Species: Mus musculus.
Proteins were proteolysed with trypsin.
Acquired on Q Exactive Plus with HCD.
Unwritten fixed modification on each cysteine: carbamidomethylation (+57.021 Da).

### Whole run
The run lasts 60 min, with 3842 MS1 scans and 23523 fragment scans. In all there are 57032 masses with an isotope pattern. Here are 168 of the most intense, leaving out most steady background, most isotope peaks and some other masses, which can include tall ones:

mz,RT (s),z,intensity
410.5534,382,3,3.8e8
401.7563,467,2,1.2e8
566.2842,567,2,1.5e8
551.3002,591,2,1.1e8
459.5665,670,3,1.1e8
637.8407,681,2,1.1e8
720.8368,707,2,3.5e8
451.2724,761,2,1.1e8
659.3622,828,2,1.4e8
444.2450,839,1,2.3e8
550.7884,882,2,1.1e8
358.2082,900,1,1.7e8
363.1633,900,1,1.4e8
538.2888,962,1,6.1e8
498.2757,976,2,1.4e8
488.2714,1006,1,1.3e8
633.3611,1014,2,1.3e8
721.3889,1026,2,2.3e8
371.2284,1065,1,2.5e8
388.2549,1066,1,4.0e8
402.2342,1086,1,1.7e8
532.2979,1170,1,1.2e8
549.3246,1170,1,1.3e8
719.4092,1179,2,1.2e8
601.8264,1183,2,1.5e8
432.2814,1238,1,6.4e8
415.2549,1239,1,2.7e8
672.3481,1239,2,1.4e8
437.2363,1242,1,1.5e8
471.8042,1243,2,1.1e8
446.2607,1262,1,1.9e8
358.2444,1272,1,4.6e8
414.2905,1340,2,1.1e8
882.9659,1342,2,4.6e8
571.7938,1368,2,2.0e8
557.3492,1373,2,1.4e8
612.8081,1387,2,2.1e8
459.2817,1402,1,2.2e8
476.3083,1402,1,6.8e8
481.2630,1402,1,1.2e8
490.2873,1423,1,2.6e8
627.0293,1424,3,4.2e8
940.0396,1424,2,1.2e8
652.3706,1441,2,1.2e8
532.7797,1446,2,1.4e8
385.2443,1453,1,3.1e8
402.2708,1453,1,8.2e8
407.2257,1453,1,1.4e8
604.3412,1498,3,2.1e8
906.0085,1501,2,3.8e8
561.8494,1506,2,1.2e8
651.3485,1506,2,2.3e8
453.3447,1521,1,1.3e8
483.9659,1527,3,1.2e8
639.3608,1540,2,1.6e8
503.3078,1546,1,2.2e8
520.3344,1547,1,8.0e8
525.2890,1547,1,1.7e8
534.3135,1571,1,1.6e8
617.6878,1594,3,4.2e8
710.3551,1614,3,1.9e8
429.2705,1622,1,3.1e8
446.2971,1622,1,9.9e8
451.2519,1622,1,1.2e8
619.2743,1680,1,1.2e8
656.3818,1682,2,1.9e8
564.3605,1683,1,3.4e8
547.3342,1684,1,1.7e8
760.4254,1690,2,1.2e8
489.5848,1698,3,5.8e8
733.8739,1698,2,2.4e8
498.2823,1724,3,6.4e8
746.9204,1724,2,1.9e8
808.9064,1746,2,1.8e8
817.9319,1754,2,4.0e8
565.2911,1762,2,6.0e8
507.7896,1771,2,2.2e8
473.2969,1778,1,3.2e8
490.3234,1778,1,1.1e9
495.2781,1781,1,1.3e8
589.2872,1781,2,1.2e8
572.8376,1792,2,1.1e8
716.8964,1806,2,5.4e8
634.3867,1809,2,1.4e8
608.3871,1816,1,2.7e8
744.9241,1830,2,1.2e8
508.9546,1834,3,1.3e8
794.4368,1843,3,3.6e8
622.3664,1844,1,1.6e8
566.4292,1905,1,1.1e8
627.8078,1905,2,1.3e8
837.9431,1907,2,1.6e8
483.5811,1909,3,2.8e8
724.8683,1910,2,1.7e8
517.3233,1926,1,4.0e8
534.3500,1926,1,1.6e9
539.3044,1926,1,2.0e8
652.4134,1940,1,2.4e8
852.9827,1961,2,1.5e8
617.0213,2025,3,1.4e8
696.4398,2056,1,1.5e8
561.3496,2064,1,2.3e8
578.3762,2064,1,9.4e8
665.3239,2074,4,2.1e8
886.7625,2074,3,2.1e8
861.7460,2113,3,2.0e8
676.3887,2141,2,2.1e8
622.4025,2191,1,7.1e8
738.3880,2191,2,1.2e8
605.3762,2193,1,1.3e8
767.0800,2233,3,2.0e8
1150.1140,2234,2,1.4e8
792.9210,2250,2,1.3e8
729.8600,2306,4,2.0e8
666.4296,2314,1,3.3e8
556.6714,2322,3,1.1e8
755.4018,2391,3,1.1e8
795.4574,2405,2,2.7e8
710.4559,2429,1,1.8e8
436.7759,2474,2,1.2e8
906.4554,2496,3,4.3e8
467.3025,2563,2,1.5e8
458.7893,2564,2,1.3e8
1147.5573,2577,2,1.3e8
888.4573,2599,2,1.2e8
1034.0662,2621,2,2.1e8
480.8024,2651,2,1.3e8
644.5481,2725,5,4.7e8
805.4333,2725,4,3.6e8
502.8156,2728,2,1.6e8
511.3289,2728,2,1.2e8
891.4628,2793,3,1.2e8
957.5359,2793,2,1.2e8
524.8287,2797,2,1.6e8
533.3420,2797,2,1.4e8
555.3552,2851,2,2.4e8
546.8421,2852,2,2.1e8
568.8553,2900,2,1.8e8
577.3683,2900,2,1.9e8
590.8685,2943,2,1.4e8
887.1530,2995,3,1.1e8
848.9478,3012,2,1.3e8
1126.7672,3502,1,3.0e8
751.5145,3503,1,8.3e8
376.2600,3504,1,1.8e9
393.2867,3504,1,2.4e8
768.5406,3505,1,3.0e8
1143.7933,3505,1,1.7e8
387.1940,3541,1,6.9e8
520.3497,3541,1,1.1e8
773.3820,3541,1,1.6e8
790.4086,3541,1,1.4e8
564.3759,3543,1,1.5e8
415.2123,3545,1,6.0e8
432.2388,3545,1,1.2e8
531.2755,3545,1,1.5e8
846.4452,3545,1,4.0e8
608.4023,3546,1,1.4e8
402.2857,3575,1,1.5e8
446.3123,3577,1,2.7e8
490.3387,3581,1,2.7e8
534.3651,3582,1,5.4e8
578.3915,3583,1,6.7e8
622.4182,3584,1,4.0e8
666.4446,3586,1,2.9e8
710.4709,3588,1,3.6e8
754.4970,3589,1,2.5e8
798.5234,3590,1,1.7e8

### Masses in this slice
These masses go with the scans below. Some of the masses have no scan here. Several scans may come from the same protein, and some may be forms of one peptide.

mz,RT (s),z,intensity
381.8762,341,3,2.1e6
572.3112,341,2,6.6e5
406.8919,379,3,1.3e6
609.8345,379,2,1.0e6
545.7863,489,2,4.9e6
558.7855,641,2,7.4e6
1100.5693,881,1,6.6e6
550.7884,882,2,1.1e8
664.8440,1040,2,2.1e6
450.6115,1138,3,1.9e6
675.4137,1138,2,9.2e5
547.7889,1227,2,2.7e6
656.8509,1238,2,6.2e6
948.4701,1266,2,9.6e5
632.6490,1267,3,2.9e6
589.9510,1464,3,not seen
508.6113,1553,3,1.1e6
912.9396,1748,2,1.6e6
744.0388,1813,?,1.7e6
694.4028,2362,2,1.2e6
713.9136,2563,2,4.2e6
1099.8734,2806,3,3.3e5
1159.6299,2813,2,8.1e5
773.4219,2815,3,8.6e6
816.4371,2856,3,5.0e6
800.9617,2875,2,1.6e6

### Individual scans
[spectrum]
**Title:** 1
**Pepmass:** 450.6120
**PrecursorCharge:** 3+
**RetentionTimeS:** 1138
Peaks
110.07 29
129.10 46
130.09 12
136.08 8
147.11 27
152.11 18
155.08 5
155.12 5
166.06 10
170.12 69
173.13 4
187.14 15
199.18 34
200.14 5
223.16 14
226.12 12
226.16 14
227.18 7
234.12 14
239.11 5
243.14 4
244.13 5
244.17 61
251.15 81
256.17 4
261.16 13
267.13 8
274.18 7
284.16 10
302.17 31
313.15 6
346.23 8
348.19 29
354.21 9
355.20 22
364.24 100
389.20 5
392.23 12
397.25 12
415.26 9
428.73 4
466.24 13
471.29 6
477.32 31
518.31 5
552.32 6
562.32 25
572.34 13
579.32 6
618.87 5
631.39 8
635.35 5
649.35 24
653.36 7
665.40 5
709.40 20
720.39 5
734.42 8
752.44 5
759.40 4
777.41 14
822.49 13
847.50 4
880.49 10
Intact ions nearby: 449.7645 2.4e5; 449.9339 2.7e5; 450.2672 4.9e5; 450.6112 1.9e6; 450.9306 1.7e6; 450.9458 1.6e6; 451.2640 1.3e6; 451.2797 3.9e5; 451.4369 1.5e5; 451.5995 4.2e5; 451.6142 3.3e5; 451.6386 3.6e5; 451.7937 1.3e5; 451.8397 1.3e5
Sequences that fit:
1. ILSK[hydroxyisobutyryl]LHTVQPK | fairly confident, 85%
2. another sequence or form | doubtful, 15%
Identified fragments:
y2 244.17
y1-H2O 129.10
a2 199.18
imm. H 110.07
y1 147.11
y9 2+ 562.32
y6 2+ 355.20
y6 709.40
y2-H2O 226.16
y5 572.34
internal HTVQ 466.24
y7 822.49
internal LSK[hydroxyisobutyryl]-H2O 397.25
y1-NH3 130.09
internal LSK[hydroxyisobutyryl] 415.26
y3-H2O 354.21
b2 227.18
internal SK[hydroxyisobutyryl]LH 552.32
y4 471.29
y10 2+ 618.87

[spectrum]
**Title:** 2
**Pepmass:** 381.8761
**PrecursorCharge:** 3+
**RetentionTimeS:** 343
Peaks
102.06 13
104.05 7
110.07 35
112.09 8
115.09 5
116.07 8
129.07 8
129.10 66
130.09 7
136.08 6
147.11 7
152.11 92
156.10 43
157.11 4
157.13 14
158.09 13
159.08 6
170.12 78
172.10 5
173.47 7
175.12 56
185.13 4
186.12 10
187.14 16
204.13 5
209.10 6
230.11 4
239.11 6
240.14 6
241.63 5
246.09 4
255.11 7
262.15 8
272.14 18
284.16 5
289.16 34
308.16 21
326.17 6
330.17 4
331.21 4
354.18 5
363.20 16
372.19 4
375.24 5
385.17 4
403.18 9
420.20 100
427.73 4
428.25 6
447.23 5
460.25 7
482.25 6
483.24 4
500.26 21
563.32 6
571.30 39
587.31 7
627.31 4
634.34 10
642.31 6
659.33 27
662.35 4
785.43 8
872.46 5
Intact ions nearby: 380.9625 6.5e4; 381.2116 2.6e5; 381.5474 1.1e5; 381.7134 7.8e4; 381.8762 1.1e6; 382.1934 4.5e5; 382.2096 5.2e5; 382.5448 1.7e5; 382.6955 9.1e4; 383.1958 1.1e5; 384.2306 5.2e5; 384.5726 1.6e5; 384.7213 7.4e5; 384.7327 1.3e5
Sequences that fit:
1. LASSK[hydroxyisobutyryl]AHTSR | fairly confident, 90%
Identified fragments:
y1 175.12
y5 571.30
imm. H 110.07
y4 500.26
y3 363.20
a2 157.13
y1-NH3 158.09
y6 785.43
y2 262.15
imm. R-NH3 112.09
y4-H2O 482.25
y7 872.46
y4-H2O 2+ 241.63
b2 185.13
y7-H2O 2+ 427.73
y4-NH3 483.24
y1-H2O 157.11

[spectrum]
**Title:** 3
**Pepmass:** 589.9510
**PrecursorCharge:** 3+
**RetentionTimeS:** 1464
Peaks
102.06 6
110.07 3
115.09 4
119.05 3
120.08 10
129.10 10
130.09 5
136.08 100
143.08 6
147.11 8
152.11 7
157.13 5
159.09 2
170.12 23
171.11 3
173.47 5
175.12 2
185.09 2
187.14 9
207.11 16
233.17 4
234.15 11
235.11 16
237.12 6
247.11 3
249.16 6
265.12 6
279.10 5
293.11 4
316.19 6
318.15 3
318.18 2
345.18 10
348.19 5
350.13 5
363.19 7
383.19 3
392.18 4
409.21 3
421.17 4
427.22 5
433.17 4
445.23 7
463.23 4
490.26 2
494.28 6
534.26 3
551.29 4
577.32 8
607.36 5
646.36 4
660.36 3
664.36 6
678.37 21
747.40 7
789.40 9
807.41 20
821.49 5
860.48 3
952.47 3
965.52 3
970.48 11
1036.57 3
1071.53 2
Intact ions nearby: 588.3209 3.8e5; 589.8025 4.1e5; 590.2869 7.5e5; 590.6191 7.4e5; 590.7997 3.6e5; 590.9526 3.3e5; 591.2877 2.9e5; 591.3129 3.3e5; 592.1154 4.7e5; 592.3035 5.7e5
Sequences that fit:
1. YALYDATYETK[hydroxyisobutyryl]ESK | fairly confident, 90%
Identified fragments:
imm. Y 136.08
y5 678.37
y6 807.41
b2 235.11
a2 207.11
y2 234.15
y7 970.48
y1-H2O 129.10
y3-H2O 345.18
y6-H2O 789.40
y1 147.11
y4 577.32
internal ETK[hydroxyisobutyryl] 445.23
y3 363.19
imm. E 102.06
internal TK[hydroxyisobutyryl] 316.19
internal TY-CO 237.12
internal TY 265.12
b3 348.19
internal YDA 350.13
internal ETK[hydroxyisobutyryl]-H2O 427.22
internal YD 279.10
y1-NH3 130.09
internal LYD 392.18
internal YE 293.11
y7-H2O 952.47
internal TY-H2O 247.11
y5-H2O 660.36
y8 1071.53

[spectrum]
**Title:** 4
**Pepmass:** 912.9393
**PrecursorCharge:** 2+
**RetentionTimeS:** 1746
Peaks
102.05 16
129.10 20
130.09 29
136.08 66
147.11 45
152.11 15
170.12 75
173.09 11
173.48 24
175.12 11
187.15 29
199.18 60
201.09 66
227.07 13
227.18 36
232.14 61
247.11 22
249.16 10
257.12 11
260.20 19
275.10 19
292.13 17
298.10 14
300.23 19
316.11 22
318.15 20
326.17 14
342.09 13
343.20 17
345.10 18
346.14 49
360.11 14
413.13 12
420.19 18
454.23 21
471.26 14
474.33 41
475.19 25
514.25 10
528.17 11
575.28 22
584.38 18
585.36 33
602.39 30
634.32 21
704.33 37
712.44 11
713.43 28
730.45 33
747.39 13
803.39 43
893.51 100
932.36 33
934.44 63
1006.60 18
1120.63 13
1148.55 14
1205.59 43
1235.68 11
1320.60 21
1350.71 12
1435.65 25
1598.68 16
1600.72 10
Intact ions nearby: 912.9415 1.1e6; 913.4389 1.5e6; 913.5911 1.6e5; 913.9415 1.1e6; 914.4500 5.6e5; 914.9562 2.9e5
Sequences that fit:
1. ILYDDGK[hydroxyisobutyryl]MVEEVDGR | fairly confident, 90%
Identified fragments:
imm. Y 136.08
y8 934.44
y2 232.14
a2 199.18
y10 1205.59
y7 803.39
y6 704.33
b2 227.18
y12 1435.65
y5 575.28
y11 1320.60
imm. E 102.05
y13 1598.68
y9 1148.55
y1 175.12

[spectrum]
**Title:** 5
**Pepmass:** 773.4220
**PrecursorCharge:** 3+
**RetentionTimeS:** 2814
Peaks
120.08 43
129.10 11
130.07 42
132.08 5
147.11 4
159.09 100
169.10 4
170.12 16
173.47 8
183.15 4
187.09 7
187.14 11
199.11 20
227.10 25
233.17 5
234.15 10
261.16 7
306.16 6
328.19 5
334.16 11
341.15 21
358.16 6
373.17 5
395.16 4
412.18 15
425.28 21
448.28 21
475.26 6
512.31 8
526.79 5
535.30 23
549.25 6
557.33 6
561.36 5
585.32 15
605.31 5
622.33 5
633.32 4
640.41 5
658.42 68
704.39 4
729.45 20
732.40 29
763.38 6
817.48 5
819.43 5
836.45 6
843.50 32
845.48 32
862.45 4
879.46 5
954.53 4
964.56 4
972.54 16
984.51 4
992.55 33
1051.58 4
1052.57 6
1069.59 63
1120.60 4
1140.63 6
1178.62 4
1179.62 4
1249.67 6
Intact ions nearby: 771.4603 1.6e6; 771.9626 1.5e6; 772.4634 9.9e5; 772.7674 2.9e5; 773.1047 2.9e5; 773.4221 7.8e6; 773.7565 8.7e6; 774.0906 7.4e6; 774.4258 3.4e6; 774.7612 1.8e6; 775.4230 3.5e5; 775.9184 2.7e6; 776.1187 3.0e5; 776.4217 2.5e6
Sequences that fit:
1. KEDLVFIFWAPENAPLK[hydroxyisobutyryl]SK | fairly confident, 90%
Identified fragments:
imm. W 159.09
y5 658.42
y9 1069.59
imm. F 120.08
b8 992.55
b7 845.48
y7 843.50
b6 732.40
internal PE 227.10
y9 2+ 535.30
internal PLK[hydroxyisobutyryl] 425.28
internal PEN 341.15
y3 448.28
internal PE-CO 199.11
y6 729.45
y8 972.54
internal APEN 412.18
b5 585.32
internal FW 334.16
y1-H2O 129.10
y2 234.15
internal PLK[hydroxyisobutyryl]S 512.31
internal FI 261.16
b3 2+ 187.09
y10 1140.63
b10 1249.67
internal FW-CO 306.16
internal DLVF 475.26
y9-NH3 1052.57
a5 557.33
internal EDL 358.16
a7 817.48
b3 373.17
y4 561.36
internal FI-CO 233.17
internal DLV 328.19
y9-NH3 2+ 526.79
y5-H2O 640.41
y1 147.11
y8-H2O 954.53
y9-H2O 1051.58
b9 isotope 1179.62
a8 964.56
internal AP 169.10
b9 1178.62

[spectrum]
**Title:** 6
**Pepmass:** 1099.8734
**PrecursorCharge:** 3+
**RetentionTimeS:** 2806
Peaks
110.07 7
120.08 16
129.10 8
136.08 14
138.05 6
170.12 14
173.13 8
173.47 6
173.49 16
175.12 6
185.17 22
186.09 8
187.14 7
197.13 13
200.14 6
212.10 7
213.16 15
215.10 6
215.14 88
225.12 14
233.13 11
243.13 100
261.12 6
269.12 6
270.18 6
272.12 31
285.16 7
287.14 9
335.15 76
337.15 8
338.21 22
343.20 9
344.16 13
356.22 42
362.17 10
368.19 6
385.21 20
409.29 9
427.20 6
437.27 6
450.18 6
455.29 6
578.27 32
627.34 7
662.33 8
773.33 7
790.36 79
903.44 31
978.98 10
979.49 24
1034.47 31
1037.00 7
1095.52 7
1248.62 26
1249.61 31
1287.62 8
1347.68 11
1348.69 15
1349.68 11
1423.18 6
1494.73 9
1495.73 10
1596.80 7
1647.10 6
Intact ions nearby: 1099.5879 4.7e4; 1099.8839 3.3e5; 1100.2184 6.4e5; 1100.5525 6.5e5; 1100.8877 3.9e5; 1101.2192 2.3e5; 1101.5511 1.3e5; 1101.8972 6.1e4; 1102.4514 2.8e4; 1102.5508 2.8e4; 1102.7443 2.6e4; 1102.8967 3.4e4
Sequences that fit:
1. EILVGDVGQTVDDPYTTFVK[hydroxyisobutyryl]MLPDKDCR | fairly confident, 90%
Identified fragments:
b2 243.13
a2 215.14
y6 790.36
y2 335.15
b3 356.22
y4 578.27
internal VGD 272.12
y9 isotope 1249.61
y7 903.44
y8 1034.47
y9 1248.62
b3-H2O 338.21
internal LV-CO 185.17
internal LVGD 385.21
imm. F 120.08
internal LV 213.16
imm. Y 136.08
b2-H2O 225.12
internal PYT-H2O 344.16
y10 1347.68
internal PY-CO 233.13
internal PYT 362.17
y15 2+ 978.98
internal GQT 287.14
internal GQ 186.09
y6-NH3 773.33
internal VGQ 285.16
b6 627.34
y3 450.18
internal PY 261.12
y1 175.12
internal DV 215.10
internal LVG 270.18
internal GQT-H2O 269.12
b4 455.29
b4-H2O 437.27

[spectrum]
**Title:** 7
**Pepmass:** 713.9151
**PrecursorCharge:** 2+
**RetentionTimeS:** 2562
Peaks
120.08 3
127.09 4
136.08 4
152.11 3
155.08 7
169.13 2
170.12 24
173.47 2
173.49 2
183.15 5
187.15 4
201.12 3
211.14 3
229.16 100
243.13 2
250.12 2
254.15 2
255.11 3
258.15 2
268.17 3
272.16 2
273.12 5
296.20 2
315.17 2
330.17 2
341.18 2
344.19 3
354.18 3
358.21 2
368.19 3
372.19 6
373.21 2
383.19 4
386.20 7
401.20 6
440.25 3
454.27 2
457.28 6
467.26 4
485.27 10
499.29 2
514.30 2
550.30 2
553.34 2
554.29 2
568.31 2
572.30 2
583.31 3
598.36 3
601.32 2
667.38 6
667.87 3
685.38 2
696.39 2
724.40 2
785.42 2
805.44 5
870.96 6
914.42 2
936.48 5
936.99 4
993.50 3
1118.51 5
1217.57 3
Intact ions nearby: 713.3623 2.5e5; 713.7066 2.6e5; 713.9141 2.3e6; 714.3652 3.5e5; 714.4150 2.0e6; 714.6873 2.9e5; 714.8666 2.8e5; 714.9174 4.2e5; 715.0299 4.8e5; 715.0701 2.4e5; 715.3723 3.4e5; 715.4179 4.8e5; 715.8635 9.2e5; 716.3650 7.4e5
Sequences that fit:
1. LGGSAVISLEGK[hydroxyisobutyryl]PL | tentative, 40%
2. another sequence or form | tentative, 60%
Identified fragments:
y2 229.16
b6 485.27
b5 386.20
b8-H2O 667.38
a6 457.28
internal EGK[hydroxyisobutyryl] 401.20
internal GGSA 273.12
b6-H2O 467.26
internal EGK[hydroxyisobutyryl]-H2O 383.19
y2-H2O 211.14
b7 598.36
b5-H2O 368.19
internal IS 201.12
internal GK[hydroxyisobutyryl] 272.16
internal SAV 258.15
a5 358.21
b4 315.17
internal LE 243.13
b8 685.38
internal SLE 330.17

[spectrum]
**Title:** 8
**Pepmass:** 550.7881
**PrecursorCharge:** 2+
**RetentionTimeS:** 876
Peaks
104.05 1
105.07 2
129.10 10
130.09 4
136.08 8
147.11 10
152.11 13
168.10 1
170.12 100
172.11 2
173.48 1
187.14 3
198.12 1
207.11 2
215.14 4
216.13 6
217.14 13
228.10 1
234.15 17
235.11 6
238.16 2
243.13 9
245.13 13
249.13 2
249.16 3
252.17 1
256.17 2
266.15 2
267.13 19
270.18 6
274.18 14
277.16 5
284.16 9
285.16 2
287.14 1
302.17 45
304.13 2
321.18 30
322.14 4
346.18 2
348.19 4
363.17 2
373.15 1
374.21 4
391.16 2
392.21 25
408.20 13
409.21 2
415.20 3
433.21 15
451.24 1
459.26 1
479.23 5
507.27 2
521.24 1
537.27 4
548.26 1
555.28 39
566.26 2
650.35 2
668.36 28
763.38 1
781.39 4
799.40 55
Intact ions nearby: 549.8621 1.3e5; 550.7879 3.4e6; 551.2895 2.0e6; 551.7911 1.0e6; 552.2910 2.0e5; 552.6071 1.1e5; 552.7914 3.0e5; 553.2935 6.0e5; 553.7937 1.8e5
Sequences that fit:
1. SK[hydroxyisobutyryl]MIYASSK | fairly confident, 90%
Identified fragments:
y7 799.40
b2 302.17
y5 555.28
y3 321.18
y6 668.36
y4 392.21
y2 234.15
b3 433.21
a2 274.18
internal MI 245.13
internal MI-CO 217.14
internal MIY 408.20
y1-H2O 129.10
y1 147.11
b2-H2O 284.16
imm. Y 136.08
y2-H2O 216.13
internal YA 235.11
internal MIYA 479.23
internal IY 277.16
internal YAS 322.14
y7-H2O 781.39
y1-NH3 130.09
y4-H2O 374.21
y5-H2O 537.27
internal IYA 348.19
b3-H2O 415.20
internal IY-CO 249.16
y6-H2O 650.35
internal YAS-H2O 304.13
b5-H2O 2+ 346.18
internal YA-CO 207.11
y8 2+ 507.27
b6-NH3 763.38
internal K[hydroxyisobutyryl]MI 459.26
imm. M 104.05

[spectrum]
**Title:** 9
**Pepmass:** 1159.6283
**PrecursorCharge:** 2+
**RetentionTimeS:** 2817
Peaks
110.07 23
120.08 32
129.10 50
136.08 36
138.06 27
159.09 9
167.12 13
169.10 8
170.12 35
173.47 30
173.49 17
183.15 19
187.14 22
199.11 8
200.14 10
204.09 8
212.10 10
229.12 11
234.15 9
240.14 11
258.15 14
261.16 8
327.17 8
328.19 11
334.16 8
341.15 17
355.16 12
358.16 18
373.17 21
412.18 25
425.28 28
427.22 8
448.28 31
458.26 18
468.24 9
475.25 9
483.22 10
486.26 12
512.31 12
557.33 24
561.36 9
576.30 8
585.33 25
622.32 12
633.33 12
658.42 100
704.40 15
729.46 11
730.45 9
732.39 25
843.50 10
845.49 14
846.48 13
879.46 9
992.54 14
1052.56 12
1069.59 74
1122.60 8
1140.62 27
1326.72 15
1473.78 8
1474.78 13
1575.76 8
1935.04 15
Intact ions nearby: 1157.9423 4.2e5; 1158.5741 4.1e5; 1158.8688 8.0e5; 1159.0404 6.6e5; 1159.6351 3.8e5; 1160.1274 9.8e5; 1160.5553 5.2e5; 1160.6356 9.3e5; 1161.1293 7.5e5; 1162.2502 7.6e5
Same neutral mass as scan 5, in a different charge state and at about the same time. Recurring here: that scan's y2, y3, y4, y5, y6, y7, y9 and y10.
Sequences that fit:
1. KEDLVFIFWAPENAPLK[hydroxyisobutyryl]SK | fairly confident, 90%
Identified fragments:
y5 658.42
y9 1069.59
y1-H2O 129.10
imm. F 120.08
y3 448.28
internal PLK[hydroxyisobutyryl] 425.28
y10 1140.62
b5 585.33
b6 732.39
a5 557.33
b3 373.17
internal EDL 358.16
a4 458.26
internal PEN 341.15
a6 704.40
y11 1326.72
b8 992.54
b2 258.15
b7 845.49
y12 isotope 1474.78
internal PLK[hydroxyisobutyryl]S 512.31
b4 486.26
b3-H2O 355.16
y9-NH3 1052.56
b2-H2O 240.14
internal DL 229.12
y6 729.46
internal DLV 328.19
y7 843.50
b4-H2O 468.24
y4 561.36
imm. W 159.09
internal DLVF 475.25
y2 234.15
b15 2+ 879.46
y12 1473.78
internal FW 334.16
y10-H2O 1122.60
internal AP 169.10
internal FI 261.16

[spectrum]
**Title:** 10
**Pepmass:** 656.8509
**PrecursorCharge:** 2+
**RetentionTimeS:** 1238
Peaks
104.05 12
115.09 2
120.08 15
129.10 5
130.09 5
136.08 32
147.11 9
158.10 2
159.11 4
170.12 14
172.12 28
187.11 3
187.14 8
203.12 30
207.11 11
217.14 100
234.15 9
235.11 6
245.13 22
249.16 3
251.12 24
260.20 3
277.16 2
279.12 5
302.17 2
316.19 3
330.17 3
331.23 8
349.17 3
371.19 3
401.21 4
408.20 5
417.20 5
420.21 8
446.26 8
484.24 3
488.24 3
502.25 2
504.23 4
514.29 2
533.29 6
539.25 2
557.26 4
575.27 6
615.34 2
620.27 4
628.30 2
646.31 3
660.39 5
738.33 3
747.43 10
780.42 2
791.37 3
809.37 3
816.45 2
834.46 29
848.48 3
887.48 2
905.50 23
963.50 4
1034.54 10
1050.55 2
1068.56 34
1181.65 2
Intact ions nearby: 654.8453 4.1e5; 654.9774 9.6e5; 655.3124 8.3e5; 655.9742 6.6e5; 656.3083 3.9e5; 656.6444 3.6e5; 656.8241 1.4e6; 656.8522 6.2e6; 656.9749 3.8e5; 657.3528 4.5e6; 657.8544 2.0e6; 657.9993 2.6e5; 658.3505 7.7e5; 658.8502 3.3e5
Sequences that fit:
1. MIYASSK[hydroxyisobutyryl]DAIK | fairly confident, 90%
Identified fragments:
a2 217.14
y9 1068.56
imm. Y 136.08
y7 834.46
y8 905.50
b2 245.13
imm. M 104.05
internal YA-CO 207.11
y6 747.43
y1 147.11
y4 446.26
y3 331.23
internal YA 235.11
y5 660.39
internal SK[hydroxyisobutyryl]D 417.20
y1-NH3 130.09
b3 408.20
y1-H2O 129.10
internal SSK[hydroxyisobutyryl]D 504.23
internal K[hydroxyisobutyryl]DA 401.21
internal IY-CO 249.16
internal SK[hydroxyisobutyryl]DA 488.24
internal K[hydroxyisobutyryl]D 330.17
y2 260.20
internal IY 277.16
y10 1181.65
internal K[hydroxyisobutyryl]DAI 514.29
y9-H2O 1050.55
y7-H2O 816.45
internal SK[hydroxyisobutyryl] 302.17
y8-H2O 887.48

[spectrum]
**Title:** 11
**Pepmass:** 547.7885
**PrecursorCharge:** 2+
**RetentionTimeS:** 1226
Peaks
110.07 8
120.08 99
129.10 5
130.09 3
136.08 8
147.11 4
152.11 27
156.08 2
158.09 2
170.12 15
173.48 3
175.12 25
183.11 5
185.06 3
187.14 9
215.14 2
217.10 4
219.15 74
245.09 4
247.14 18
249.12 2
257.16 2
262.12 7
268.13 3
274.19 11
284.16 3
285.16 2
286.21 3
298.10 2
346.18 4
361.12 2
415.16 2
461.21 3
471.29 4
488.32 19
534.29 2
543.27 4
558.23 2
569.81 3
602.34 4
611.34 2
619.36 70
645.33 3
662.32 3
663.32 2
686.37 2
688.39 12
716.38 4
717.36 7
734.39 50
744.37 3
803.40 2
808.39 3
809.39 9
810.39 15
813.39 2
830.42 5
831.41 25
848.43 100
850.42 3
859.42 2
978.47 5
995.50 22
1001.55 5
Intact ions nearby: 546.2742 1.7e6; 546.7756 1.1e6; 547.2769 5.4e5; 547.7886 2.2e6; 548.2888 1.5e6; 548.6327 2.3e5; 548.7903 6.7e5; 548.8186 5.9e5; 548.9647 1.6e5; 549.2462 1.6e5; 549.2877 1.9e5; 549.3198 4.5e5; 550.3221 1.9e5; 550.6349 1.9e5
Sequences that fit:
1. VFNDMK[hydroxyisobutyryl]VR | fairly confident, 90%
Identified fragments:
y6 848.43
imm. F 120.08
a2 219.15
y4 619.36
y5 734.39
y1 175.12
y6-NH3 831.41
y7 995.50
y3 488.32
b2 247.14
y2 274.19
y5-NH3 717.36
internal FN 262.12
y6-H2O 830.42
y7-NH3 978.47
internal MK[hydroxyisobutyryl] 346.18
y5-H2O 716.38
y3-NH3 471.29
y4-NH3 602.34
internal DMK[hydroxyisobutyryl] 461.21
y2-NH3 257.16
internal NDM 361.12
y1-NH3 158.09

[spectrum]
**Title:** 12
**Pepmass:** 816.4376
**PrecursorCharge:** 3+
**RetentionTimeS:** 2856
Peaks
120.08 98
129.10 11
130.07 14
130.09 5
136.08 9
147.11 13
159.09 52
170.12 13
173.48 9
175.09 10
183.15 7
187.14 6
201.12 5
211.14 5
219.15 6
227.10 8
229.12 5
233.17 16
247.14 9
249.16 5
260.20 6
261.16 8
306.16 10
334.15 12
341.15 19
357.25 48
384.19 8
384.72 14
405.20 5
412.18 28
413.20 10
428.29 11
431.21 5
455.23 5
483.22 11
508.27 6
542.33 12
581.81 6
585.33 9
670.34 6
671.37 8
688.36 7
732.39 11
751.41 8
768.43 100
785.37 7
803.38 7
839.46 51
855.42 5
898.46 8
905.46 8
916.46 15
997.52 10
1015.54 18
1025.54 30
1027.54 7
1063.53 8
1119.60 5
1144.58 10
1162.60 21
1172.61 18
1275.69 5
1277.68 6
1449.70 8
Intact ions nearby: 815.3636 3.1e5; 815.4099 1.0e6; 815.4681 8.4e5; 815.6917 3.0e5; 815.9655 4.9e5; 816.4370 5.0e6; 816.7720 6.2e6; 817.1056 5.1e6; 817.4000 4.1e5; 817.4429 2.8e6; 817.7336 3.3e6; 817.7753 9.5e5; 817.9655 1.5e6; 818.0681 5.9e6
Sequences that fit:
1. ESK[hydroxyisobutyryl]KEDLVFIFWAPENAPLK | fairly confident, 85%
2. another sequence or form | doubtful, 15%
Identified fragments:
y7 768.43
imm. F 120.08
imm. W 159.09
y8 839.46
y3 357.25
y9 1025.54
internal APEN 412.18
b9 1162.60
internal PEN 341.15
y10 1172.61
b8 1015.54
internal FI-CO 233.17
b7 916.46
y7 2+ 384.72
y1 147.11
y5 542.33
internal FW 334.15
y4 428.29
y1-H2O 129.10
b8-H2O 997.52
b9-H2O 1144.58
internal FW-CO 306.16
b3-H2O 413.20
internal VF 247.14
y6 671.37
internal FI 261.16
b7-H2O 898.46
internal PE 227.10
y7-NH3 751.41
internal PL-CO 183.15
b6-H2O 785.37
b5 688.36
b6 803.38
b9 2+ 581.81
b5-H2O 670.34
y2 260.20
internal VF-CO 219.15
b8 2+ 508.27
internal DL-CO 201.12
internal DL 229.12
b10 1275.69
internal PL 211.14
internal FWA 405.20
b3 431.21
y1-NH3 130.09

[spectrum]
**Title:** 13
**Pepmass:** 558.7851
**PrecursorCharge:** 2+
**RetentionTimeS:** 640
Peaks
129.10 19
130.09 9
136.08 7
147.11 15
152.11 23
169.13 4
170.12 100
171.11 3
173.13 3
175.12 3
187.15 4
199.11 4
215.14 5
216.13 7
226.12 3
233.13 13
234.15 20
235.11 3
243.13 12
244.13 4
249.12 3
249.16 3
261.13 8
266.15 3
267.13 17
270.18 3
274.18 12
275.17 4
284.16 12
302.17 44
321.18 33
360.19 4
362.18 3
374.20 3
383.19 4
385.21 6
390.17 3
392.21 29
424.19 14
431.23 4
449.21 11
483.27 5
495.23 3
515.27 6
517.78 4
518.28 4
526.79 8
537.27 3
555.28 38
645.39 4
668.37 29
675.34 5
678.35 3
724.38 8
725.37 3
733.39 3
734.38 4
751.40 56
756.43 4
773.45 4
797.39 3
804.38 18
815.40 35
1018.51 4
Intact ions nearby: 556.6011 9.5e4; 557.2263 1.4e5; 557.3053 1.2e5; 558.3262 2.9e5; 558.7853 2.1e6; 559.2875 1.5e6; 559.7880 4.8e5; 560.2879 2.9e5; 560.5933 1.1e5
Compared with scan 8, the neutral mass is about 15.99 Da heavier. Recurring here: scan 8's b2, y1, y2, y3, y4, y5 and y6. Shifted by that mass, divided by the ion's charge: that scan's b3 to 449.21, y7 to 815.40, y8 2+ to 515.27.
Sequences that fit:
1. SK[hydroxyisobutyryl]M[Oxidation]IYASSK | fairly confident, 90%
Identified fragments:
y7-CH4SO 751.40
b2 302.17
y5 555.28
y7 815.40
y3 321.18
y6 668.37
y4 392.21
y2 234.15
y1-H2O 129.10
y1 147.11
internal M[Oxidation]IY 424.19
internal M[Oxidation]I-CO 233.13
b2-H2O 284.16
a2 274.18
b3 449.21
y1-NH3 130.09
internal M[Oxidation]I 261.13
p-CH4SO 2+ 526.79
imm. Y 136.08
y2-H2O 216.13
b3-CH4SO 385.21
y8 2+ 515.27
y8-CH4SO 2+ 483.27
y4-H2O 374.20
internal M[Oxidation]IYA 495.23
y7-H2O 797.39
y5-H2O 537.27
internal K[hydroxyisobutyryl]M[Oxidation] 362.18
internal YA 235.11

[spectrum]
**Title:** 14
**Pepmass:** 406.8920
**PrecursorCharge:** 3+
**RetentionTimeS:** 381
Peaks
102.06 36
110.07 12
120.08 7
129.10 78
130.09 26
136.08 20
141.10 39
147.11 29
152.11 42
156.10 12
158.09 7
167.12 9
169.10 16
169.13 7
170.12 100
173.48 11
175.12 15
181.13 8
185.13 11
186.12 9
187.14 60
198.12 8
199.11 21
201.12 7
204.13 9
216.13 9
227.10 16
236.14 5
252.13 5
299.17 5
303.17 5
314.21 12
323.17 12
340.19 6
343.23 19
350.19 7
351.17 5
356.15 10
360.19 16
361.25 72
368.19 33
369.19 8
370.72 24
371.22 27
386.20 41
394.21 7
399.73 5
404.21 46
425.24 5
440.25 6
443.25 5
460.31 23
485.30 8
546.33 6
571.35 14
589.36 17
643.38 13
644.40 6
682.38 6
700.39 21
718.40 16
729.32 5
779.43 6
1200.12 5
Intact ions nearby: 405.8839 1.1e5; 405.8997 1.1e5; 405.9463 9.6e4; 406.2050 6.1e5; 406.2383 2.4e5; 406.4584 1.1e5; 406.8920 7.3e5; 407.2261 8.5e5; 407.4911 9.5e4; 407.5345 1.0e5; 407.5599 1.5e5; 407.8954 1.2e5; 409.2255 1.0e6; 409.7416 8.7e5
Sequences that fit:
1. KSSTPEEVK[hydroxyisobutyryl]K | fairly confident, 90%
Identified fragments:
y1-H2O 129.10
y2 361.25
b4 404.21
b4-H2O 386.20
imm. E 102.06
y1 147.11
y1-NH3 130.09
y3 460.31
y5-H2O 700.39
b2-NH3 199.11
y2-H2O 343.23
y4 589.36
y5 718.40
y4-H2O 571.35
internal PEE 356.15
b2 216.13
b2-H2O 198.12
internal EVK[hydroxyisobutyryl]-H2O 425.24
internal EVK[hydroxyisobutyryl] 443.25
b3 303.17

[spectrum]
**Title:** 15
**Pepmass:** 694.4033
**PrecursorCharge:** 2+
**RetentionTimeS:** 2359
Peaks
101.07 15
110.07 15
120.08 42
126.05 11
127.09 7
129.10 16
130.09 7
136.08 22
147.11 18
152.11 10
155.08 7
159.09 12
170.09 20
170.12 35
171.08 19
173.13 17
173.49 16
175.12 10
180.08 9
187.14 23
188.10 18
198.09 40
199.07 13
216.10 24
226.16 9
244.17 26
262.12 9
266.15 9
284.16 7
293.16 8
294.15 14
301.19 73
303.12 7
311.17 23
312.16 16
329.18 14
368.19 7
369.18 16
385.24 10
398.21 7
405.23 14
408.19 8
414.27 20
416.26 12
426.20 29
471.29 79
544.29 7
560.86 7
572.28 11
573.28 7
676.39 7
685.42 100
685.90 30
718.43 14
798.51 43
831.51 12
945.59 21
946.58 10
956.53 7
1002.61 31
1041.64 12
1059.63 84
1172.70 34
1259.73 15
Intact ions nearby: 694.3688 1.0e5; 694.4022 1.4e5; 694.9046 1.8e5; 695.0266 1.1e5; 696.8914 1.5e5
Sequences that fit:
1. QSLGGFLK[hydroxyisobutyryl]GLGPK | fairly confident, 90%
Identified fragments:
y6 685.42
y10 1059.63
y5 471.29
y3 301.19
y7 798.51
imm. F 120.08
b2-H2O 198.09
y11 1172.70
y9 1002.61
p-NH3 2+ 685.90
b5-NH3 426.20
y2 244.17
b2 216.10
b3-H2O 311.17
y8 945.59
y4 414.27
a2 188.10
y1 147.11
y1-H2O 129.10
b3-NH3 312.16
b4-NH3 369.18
y12 1259.73
a1 101.07
b3 329.18
b2-NH3 199.07
b6-H2O 572.28
internal LK[hydroxyisobutyryl]G 385.24
internal GGF 262.12
y2-H2O 226.16
y1-NH3 130.09
b6-NH3 573.28
b9-H2O 956.53
internal GP-CO 127.09
internal GP 155.08
b4-H2O 368.19
y3-NH3 284.16

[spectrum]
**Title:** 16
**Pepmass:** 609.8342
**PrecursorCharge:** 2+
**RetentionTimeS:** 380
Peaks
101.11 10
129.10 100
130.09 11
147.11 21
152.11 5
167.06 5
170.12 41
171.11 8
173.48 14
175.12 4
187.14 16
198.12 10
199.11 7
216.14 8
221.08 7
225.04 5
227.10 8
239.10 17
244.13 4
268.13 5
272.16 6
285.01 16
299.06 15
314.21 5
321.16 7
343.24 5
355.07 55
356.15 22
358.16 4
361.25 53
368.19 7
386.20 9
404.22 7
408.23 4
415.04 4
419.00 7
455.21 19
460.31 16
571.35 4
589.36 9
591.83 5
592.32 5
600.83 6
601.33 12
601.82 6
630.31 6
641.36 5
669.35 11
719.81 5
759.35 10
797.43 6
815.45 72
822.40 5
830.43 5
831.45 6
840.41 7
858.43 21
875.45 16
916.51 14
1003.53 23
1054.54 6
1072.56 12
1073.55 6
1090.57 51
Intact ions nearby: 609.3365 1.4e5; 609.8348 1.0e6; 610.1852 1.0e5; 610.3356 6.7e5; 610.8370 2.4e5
The same neutral mass as scan 14, at another charge and at about the same time. The peaks in common include scan 14's b2, b4, y1, y2, y3 and y4.
Sequences that fit:
1. KSSTPEEVK[hydroxyisobutyryl]K | fairly confident, 90%
Identified fragments:
y1-H2O 129.10
y6 815.45
y2 361.25
y9 1090.57
y8 1003.53
internal PEE 356.15
b8 858.43
y1 147.11
internal PEEV 455.21
y3 460.31
y7 916.51
b9 1072.56
internal PEEVK[hydroxyisobutyryl] 669.35
y1-NH3 130.09
b2-H2O 198.12
b7 759.35
a1 101.11
y4 589.36
b4-H2O 386.20
b2 216.14
internal PE 227.10
b2-NH3 199.11
b4 404.22
b8-H2O 840.41
y9-NH3 1073.55
b6 630.31
p-H2O 2+ 600.83
b9-H2O 1054.54
y2-H2O 343.24
internal VK[hydroxyisobutyryl] 314.21
a8 830.43
y4-H2O 571.35
y6 2+ 408.23
internal EEV 358.16

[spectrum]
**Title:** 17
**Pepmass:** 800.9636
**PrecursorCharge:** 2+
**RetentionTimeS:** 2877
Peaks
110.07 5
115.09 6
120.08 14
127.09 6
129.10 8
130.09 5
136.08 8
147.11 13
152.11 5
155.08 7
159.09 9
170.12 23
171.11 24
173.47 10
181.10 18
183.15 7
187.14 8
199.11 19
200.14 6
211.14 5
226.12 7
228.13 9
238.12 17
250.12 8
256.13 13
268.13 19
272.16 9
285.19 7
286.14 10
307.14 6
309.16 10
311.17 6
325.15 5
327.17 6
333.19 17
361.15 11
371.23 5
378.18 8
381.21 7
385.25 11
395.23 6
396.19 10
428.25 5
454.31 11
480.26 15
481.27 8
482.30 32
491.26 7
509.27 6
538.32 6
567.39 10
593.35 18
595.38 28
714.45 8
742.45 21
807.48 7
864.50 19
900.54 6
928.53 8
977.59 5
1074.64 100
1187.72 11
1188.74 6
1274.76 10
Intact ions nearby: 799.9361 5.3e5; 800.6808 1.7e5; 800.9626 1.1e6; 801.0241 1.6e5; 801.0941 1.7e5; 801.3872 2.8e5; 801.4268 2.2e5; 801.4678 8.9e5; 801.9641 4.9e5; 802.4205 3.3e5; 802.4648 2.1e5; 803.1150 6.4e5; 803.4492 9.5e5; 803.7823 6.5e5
Sequences that fit:
1. AGPTSLPLGK[hydroxyisobutyryl]LFWK | fairly confident, 90%
Identified fragments:
y8 1074.64
internal PLGK[hydroxyisobutyryl] 482.30
internal PLGK[hydroxyisobutyryl]L 595.38
internal PLGK[hydroxyisobutyryl]LF 742.45
internal PTS-H2O 268.13
y6 864.50
y4 593.35
y2 333.19
internal GPT-H2O 238.12
y3 480.26
imm. F 120.08
y1 147.11
internal GPT 256.13
internal LGK[hydroxyisobutyryl] 385.25
y9 1187.72
b5-H2O 396.19
b4-H2O 309.16
internal PTS 286.14
y10 1274.76
imm. W 159.09
y1-H2O 129.10
y5 807.48
b3 226.12
b6-H2O 509.27
b4 327.17
y1-NH3 130.09
y7 977.59

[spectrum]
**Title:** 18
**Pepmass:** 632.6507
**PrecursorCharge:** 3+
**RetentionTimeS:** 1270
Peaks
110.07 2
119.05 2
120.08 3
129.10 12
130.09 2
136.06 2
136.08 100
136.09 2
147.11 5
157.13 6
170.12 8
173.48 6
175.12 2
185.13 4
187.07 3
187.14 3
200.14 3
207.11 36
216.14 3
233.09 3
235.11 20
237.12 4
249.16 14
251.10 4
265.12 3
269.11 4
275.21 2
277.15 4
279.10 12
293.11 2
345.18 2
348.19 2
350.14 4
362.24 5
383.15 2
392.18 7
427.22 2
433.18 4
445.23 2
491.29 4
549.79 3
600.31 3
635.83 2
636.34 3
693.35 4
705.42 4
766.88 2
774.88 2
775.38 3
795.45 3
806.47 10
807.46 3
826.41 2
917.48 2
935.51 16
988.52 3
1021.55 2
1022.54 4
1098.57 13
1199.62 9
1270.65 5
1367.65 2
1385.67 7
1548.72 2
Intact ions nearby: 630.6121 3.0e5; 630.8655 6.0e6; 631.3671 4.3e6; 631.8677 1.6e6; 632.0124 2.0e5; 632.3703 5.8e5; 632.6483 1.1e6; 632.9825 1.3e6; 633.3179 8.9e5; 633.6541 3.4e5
Compared with scan 3, this peptide measures about 128.10 Da heavier. Recurring here: that scan's b2, b3 and y1. Shifted by that mass: scan 3's y2 to 362.24 (y3 here), y3 to 491.29 (y4 here), y4 to 705.42 (y5 here), y5 to 806.47 (y6 here), y6 to 935.51 (y7 here).
Sequences that fit:
1. YALYDATYETK[hydroxyisobutyryl]ESKK | fairly confident, 90%
Identified fragments:
imm. Y 136.08
a2 207.11
b2 235.11
y7 935.51
internal LY-CO 249.16
y8 1098.57
y1-H2O 129.10
internal YD 279.10
y6 806.47
y9 1199.62
y11 1385.67
internal LYD 392.18
internal AL-CO 157.13
y3 362.24
y10 1270.65
y1 147.11
y5 705.42
y11 2+ 693.35
internal YD-CO 251.10
internal AL 185.13
y4 491.29
internal YDA 350.14
internal TY-CO 237.12
internal LY 277.15
internal TY 265.12
y9 2+ 600.31
internal DA 187.07
y8 2+ 549.79
y10 2+ isotope 636.34
internal SK 216.14
y12 2+ isotope 775.38
y1-NH3 130.09
b3 348.19
y12 2+ 774.88
y7-H2O 917.48
y2 275.21
y11-H2O 1367.65
y10 2+ 635.83
y12 1548.72
internal ESK 345.18
internal YE 293.11

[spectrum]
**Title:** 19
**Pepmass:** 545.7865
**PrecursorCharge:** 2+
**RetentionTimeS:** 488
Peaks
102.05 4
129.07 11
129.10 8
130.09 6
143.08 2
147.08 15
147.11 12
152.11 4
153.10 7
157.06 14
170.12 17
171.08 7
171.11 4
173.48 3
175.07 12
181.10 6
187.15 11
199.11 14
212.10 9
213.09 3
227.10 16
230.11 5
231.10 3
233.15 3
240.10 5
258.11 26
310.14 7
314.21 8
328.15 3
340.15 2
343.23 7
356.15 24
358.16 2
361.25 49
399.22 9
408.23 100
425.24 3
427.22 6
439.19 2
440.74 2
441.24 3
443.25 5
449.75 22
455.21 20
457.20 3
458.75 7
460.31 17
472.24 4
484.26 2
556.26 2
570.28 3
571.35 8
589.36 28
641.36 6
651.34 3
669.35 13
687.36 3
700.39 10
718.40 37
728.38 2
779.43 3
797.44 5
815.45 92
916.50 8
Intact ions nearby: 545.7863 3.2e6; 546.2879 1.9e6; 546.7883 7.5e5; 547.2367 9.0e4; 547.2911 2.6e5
Compared with scan 16, the neutral mass is about 128.10 Da lighter. Recurring here: scan 16's y1, y2, y3, y4, y6, y6 2+ and y7.
Sequences that fit:
1. SSTPEEVK[hydroxyisobutyryl]K | fairly confident, 90%
Identified fragments:
y6 2+ 408.23
y6 815.45
y2 361.25
y5 718.40
y4 589.36
b3-H2O 258.11
internal PEE 356.15
y7-H2O 2+ 449.75
internal PEEV 455.21
y3 460.31
internal PE 227.10
a2 147.08
b2-H2O 157.06
internal TP 199.11
internal PEEVK[hydroxyisobutyryl] 669.35
b2 175.07
y1 147.11
y5-H2O 700.39
y6-H2O 2+ 399.22
y1-H2O 129.10
y4-H2O 571.35
internal VK[hydroxyisobutyryl] 314.21
y7 916.50
y7 2+ 458.75
y2-H2O 343.23
internal TPE-H2O 310.14
y1-NH3 130.09
internal TP-H2O 181.10
internal EVK[hydroxyisobutyryl] 443.25
y6-H2O 797.44
internal TP-CO 171.11
imm. E 102.05
internal TPEE 457.20
internal EVK[hydroxyisobutyryl]-H2O 425.24
internal TPE 328.15
internal EEV-H2O 340.15
internal EEV 358.16

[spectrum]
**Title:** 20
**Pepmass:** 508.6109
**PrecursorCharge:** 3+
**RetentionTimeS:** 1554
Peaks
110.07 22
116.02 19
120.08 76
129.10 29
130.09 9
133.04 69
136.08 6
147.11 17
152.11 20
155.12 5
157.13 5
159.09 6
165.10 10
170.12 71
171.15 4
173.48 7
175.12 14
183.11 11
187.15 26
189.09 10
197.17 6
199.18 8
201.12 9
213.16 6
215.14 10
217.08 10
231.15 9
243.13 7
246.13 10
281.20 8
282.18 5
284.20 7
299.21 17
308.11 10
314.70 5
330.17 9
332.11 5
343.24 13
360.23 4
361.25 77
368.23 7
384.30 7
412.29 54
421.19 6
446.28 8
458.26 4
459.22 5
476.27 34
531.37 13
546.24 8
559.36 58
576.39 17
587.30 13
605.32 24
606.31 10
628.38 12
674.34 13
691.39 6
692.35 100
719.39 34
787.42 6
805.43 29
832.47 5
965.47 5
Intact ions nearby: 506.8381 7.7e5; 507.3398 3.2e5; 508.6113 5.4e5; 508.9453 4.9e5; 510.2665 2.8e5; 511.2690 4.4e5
Sequences that fit:
1. KAVLFCLSEDK[hydroxyisobutyryl]K | fairly confident, 90%
Identified fragments:
y5 692.35
y2 361.25
imm. F 120.08
imm. C(cam) 133.04
b5 559.36
b4 412.29
y3 476.27
b6 719.39
y1-H2O 129.10
y6 805.43
y4 605.32
b3 299.21
y1 147.11
y4-H2O 587.30
a5 531.37
y2-H2O 343.24
y5-H2O 674.34
b2-NH3 183.11
internal FC 308.11
internal LS 201.12
internal DK[hydroxyisobutyryl] 330.17
y1-NH3 130.09
internal SEDK[hydroxyisobutyryl] 546.24
b3-H2O 281.20
a4 384.30
internal AVL 284.20
internal LFC 421.19
y6-H2O 787.42
a6 691.39
internal VL 213.16
b3-NH3 282.18
internal SED 332.11
y7 965.47
y3-H2O 458.26
internal VLF 360.23

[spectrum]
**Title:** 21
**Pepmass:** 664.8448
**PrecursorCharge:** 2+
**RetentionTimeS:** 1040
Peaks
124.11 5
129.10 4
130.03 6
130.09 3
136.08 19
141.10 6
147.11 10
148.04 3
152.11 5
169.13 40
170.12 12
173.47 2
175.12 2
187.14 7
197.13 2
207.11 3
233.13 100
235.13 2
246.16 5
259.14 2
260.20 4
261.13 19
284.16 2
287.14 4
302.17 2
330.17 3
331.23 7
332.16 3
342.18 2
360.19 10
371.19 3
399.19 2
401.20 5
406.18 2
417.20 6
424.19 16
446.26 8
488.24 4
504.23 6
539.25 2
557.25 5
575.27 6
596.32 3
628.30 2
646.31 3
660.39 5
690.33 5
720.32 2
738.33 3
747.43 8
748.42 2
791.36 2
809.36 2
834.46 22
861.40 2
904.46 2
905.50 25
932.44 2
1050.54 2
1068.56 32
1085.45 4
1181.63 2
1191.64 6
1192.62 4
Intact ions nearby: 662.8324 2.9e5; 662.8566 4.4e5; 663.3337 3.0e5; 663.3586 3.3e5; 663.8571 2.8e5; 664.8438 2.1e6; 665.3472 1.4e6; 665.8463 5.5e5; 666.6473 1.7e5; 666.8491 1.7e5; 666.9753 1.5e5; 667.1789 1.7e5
Relative to scan 10, the neutral mass is about 15.99 Da heavier. The peaks in common include scan 10's y2, y3, y4, y5, y6, y7, y8 and y9. Moved by the same mass: that scan's b2 to 261.13, b3 to 424.19.
Sequences that fit:
1. M[Oxidation]IYASSK[hydroxyisobutyryl]DAIK | fairly confident, 90%
Identified fragments:
a2 233.13
y9 1068.56
y8 905.50
y7 834.46
b2 261.13
imm. Y 136.08
b3 424.19
y1 147.11
b3-CH4SO 360.19
y4 446.26
y6 747.43
y3 331.23
internal SK[hydroxyisobutyryl]D 417.20
internal SSK[hydroxyisobutyryl]D 504.23
internal K[hydroxyisobutyryl]DA 401.20
y5 660.39
y1-H2O 129.10
y2 260.20
internal SK[hydroxyisobutyryl]DA 488.24
y1-NH3 130.09
internal K[hydroxyisobutyryl]D 330.17
internal SK[hydroxyisobutyryl]D-H2O 399.19
b2-CH4SO 197.13
y9-H2O 1050.54
internal SK[hydroxyisobutyryl]-H2O 284.16
internal SK[hydroxyisobutyryl] 302.17
b3-H2O 406.18

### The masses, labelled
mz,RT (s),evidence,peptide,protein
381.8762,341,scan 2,LASSK[hydroxyisobutyryl]AHTSR,Ptprd (or a close relative)
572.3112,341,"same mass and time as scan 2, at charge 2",LASSK[hydroxyisobutyryl]AHTSR,Ptprd (or a close relative)
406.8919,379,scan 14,KSSTPEEVK[hydroxyisobutyryl]K,Cfl1
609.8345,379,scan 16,KSSTPEEVK[hydroxyisobutyryl]K,Cfl1
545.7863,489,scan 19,SSTPEEVK[hydroxyisobutyryl]K,Cfl1
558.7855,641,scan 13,SK[hydroxyisobutyryl]M[Oxidation]IYASSK,Cfl1 (or a close relative)
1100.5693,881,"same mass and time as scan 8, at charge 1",SK[hydroxyisobutyryl]MIYASSK,Cfl1 (or a close relative)
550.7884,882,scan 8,SK[hydroxyisobutyryl]MIYASSK,Cfl1 (or a close relative)
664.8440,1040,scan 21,M[Oxidation]IYASSK[hydroxyisobutyryl]DAIK,Cfl1 (or a close relative)
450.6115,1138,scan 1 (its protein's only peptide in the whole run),ILSK[hydroxyisobutyryl]LHTVQPK,Psmd4 (rests on one peptide)
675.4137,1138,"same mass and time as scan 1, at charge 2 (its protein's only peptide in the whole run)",ILSK[hydroxyisobutyryl]LHTVQPK,Psmd4 (rests on one peptide)
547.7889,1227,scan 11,VFNDMK[hydroxyisobutyryl]VR,Cfl1 (or a close relative)
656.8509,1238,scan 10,MIYASSK[hydroxyisobutyryl]DAIK,Cfl1 (or a close relative)
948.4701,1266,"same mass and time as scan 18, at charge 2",YALYDATYETK[hydroxyisobutyryl]ESKK,Cfl1 (or a close relative)
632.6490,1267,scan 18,YALYDATYETK[hydroxyisobutyryl]ESKK,Cfl1 (or a close relative)
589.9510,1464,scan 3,YALYDATYETK[hydroxyisobutyryl]ESK,Cfl1 (or a close relative)
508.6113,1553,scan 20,KAVLFCLSEDK[hydroxyisobutyryl]K,Cfl1
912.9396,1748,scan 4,ILYDDGK[hydroxyisobutyryl]MVEEVDGR,Ptprd
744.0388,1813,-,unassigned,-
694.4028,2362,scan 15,QSLGGFLK[hydroxyisobutyryl]GLGPK,Bcas1
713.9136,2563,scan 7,LGGSAVISLEGK[hydroxyisobutyryl]PL (only a guess),"Cfl1, if the peptide is right"
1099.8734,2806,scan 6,EILVGDVGQTVDDPYTTFVK[hydroxyisobutyryl]MLPDKDCR,Cfl1
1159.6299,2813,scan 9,KEDLVFIFWAPENAPLK[hydroxyisobutyryl]SK,Cfl1
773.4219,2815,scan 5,KEDLVFIFWAPENAPLK[hydroxyisobutyryl]SK,Cfl1
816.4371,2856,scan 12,ESK[hydroxyisobutyryl]KEDLVFIFWAPENAPLK,Cfl1
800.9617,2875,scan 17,AGPTSLPLGK[hydroxyisobutyryl]LFWK,Bcas1

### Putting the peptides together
- Scans 2 and 4: 2 peptides of Receptor-type tyrosine-protein phosphatase delta (Ptprd, Q64487). These scans cover residues 1052-1066 and 1651-1660 of its 1912 residues. 1 of the peptides could also come from a close relative.
- Scans 3, 5, 6, 8, 9, 10, 11, 12, 13, 14, 16, 18, 19, 20 and 21: 11 peptides of Cofilin-1 (Cfl1, P18760). These scans cover residues 14-31, 34-45 and 54-125 of its 166 residues. 5 of the peptides could also come from a close relative. Scan 7 may belong here too.
- Scans 15 and 17: 2 peptides of Breast carcinoma-amplified sequence 1 homolog (Bcas1, Q80YN3). These scans cover residues 410-423 and 600-612 of its 633 residues.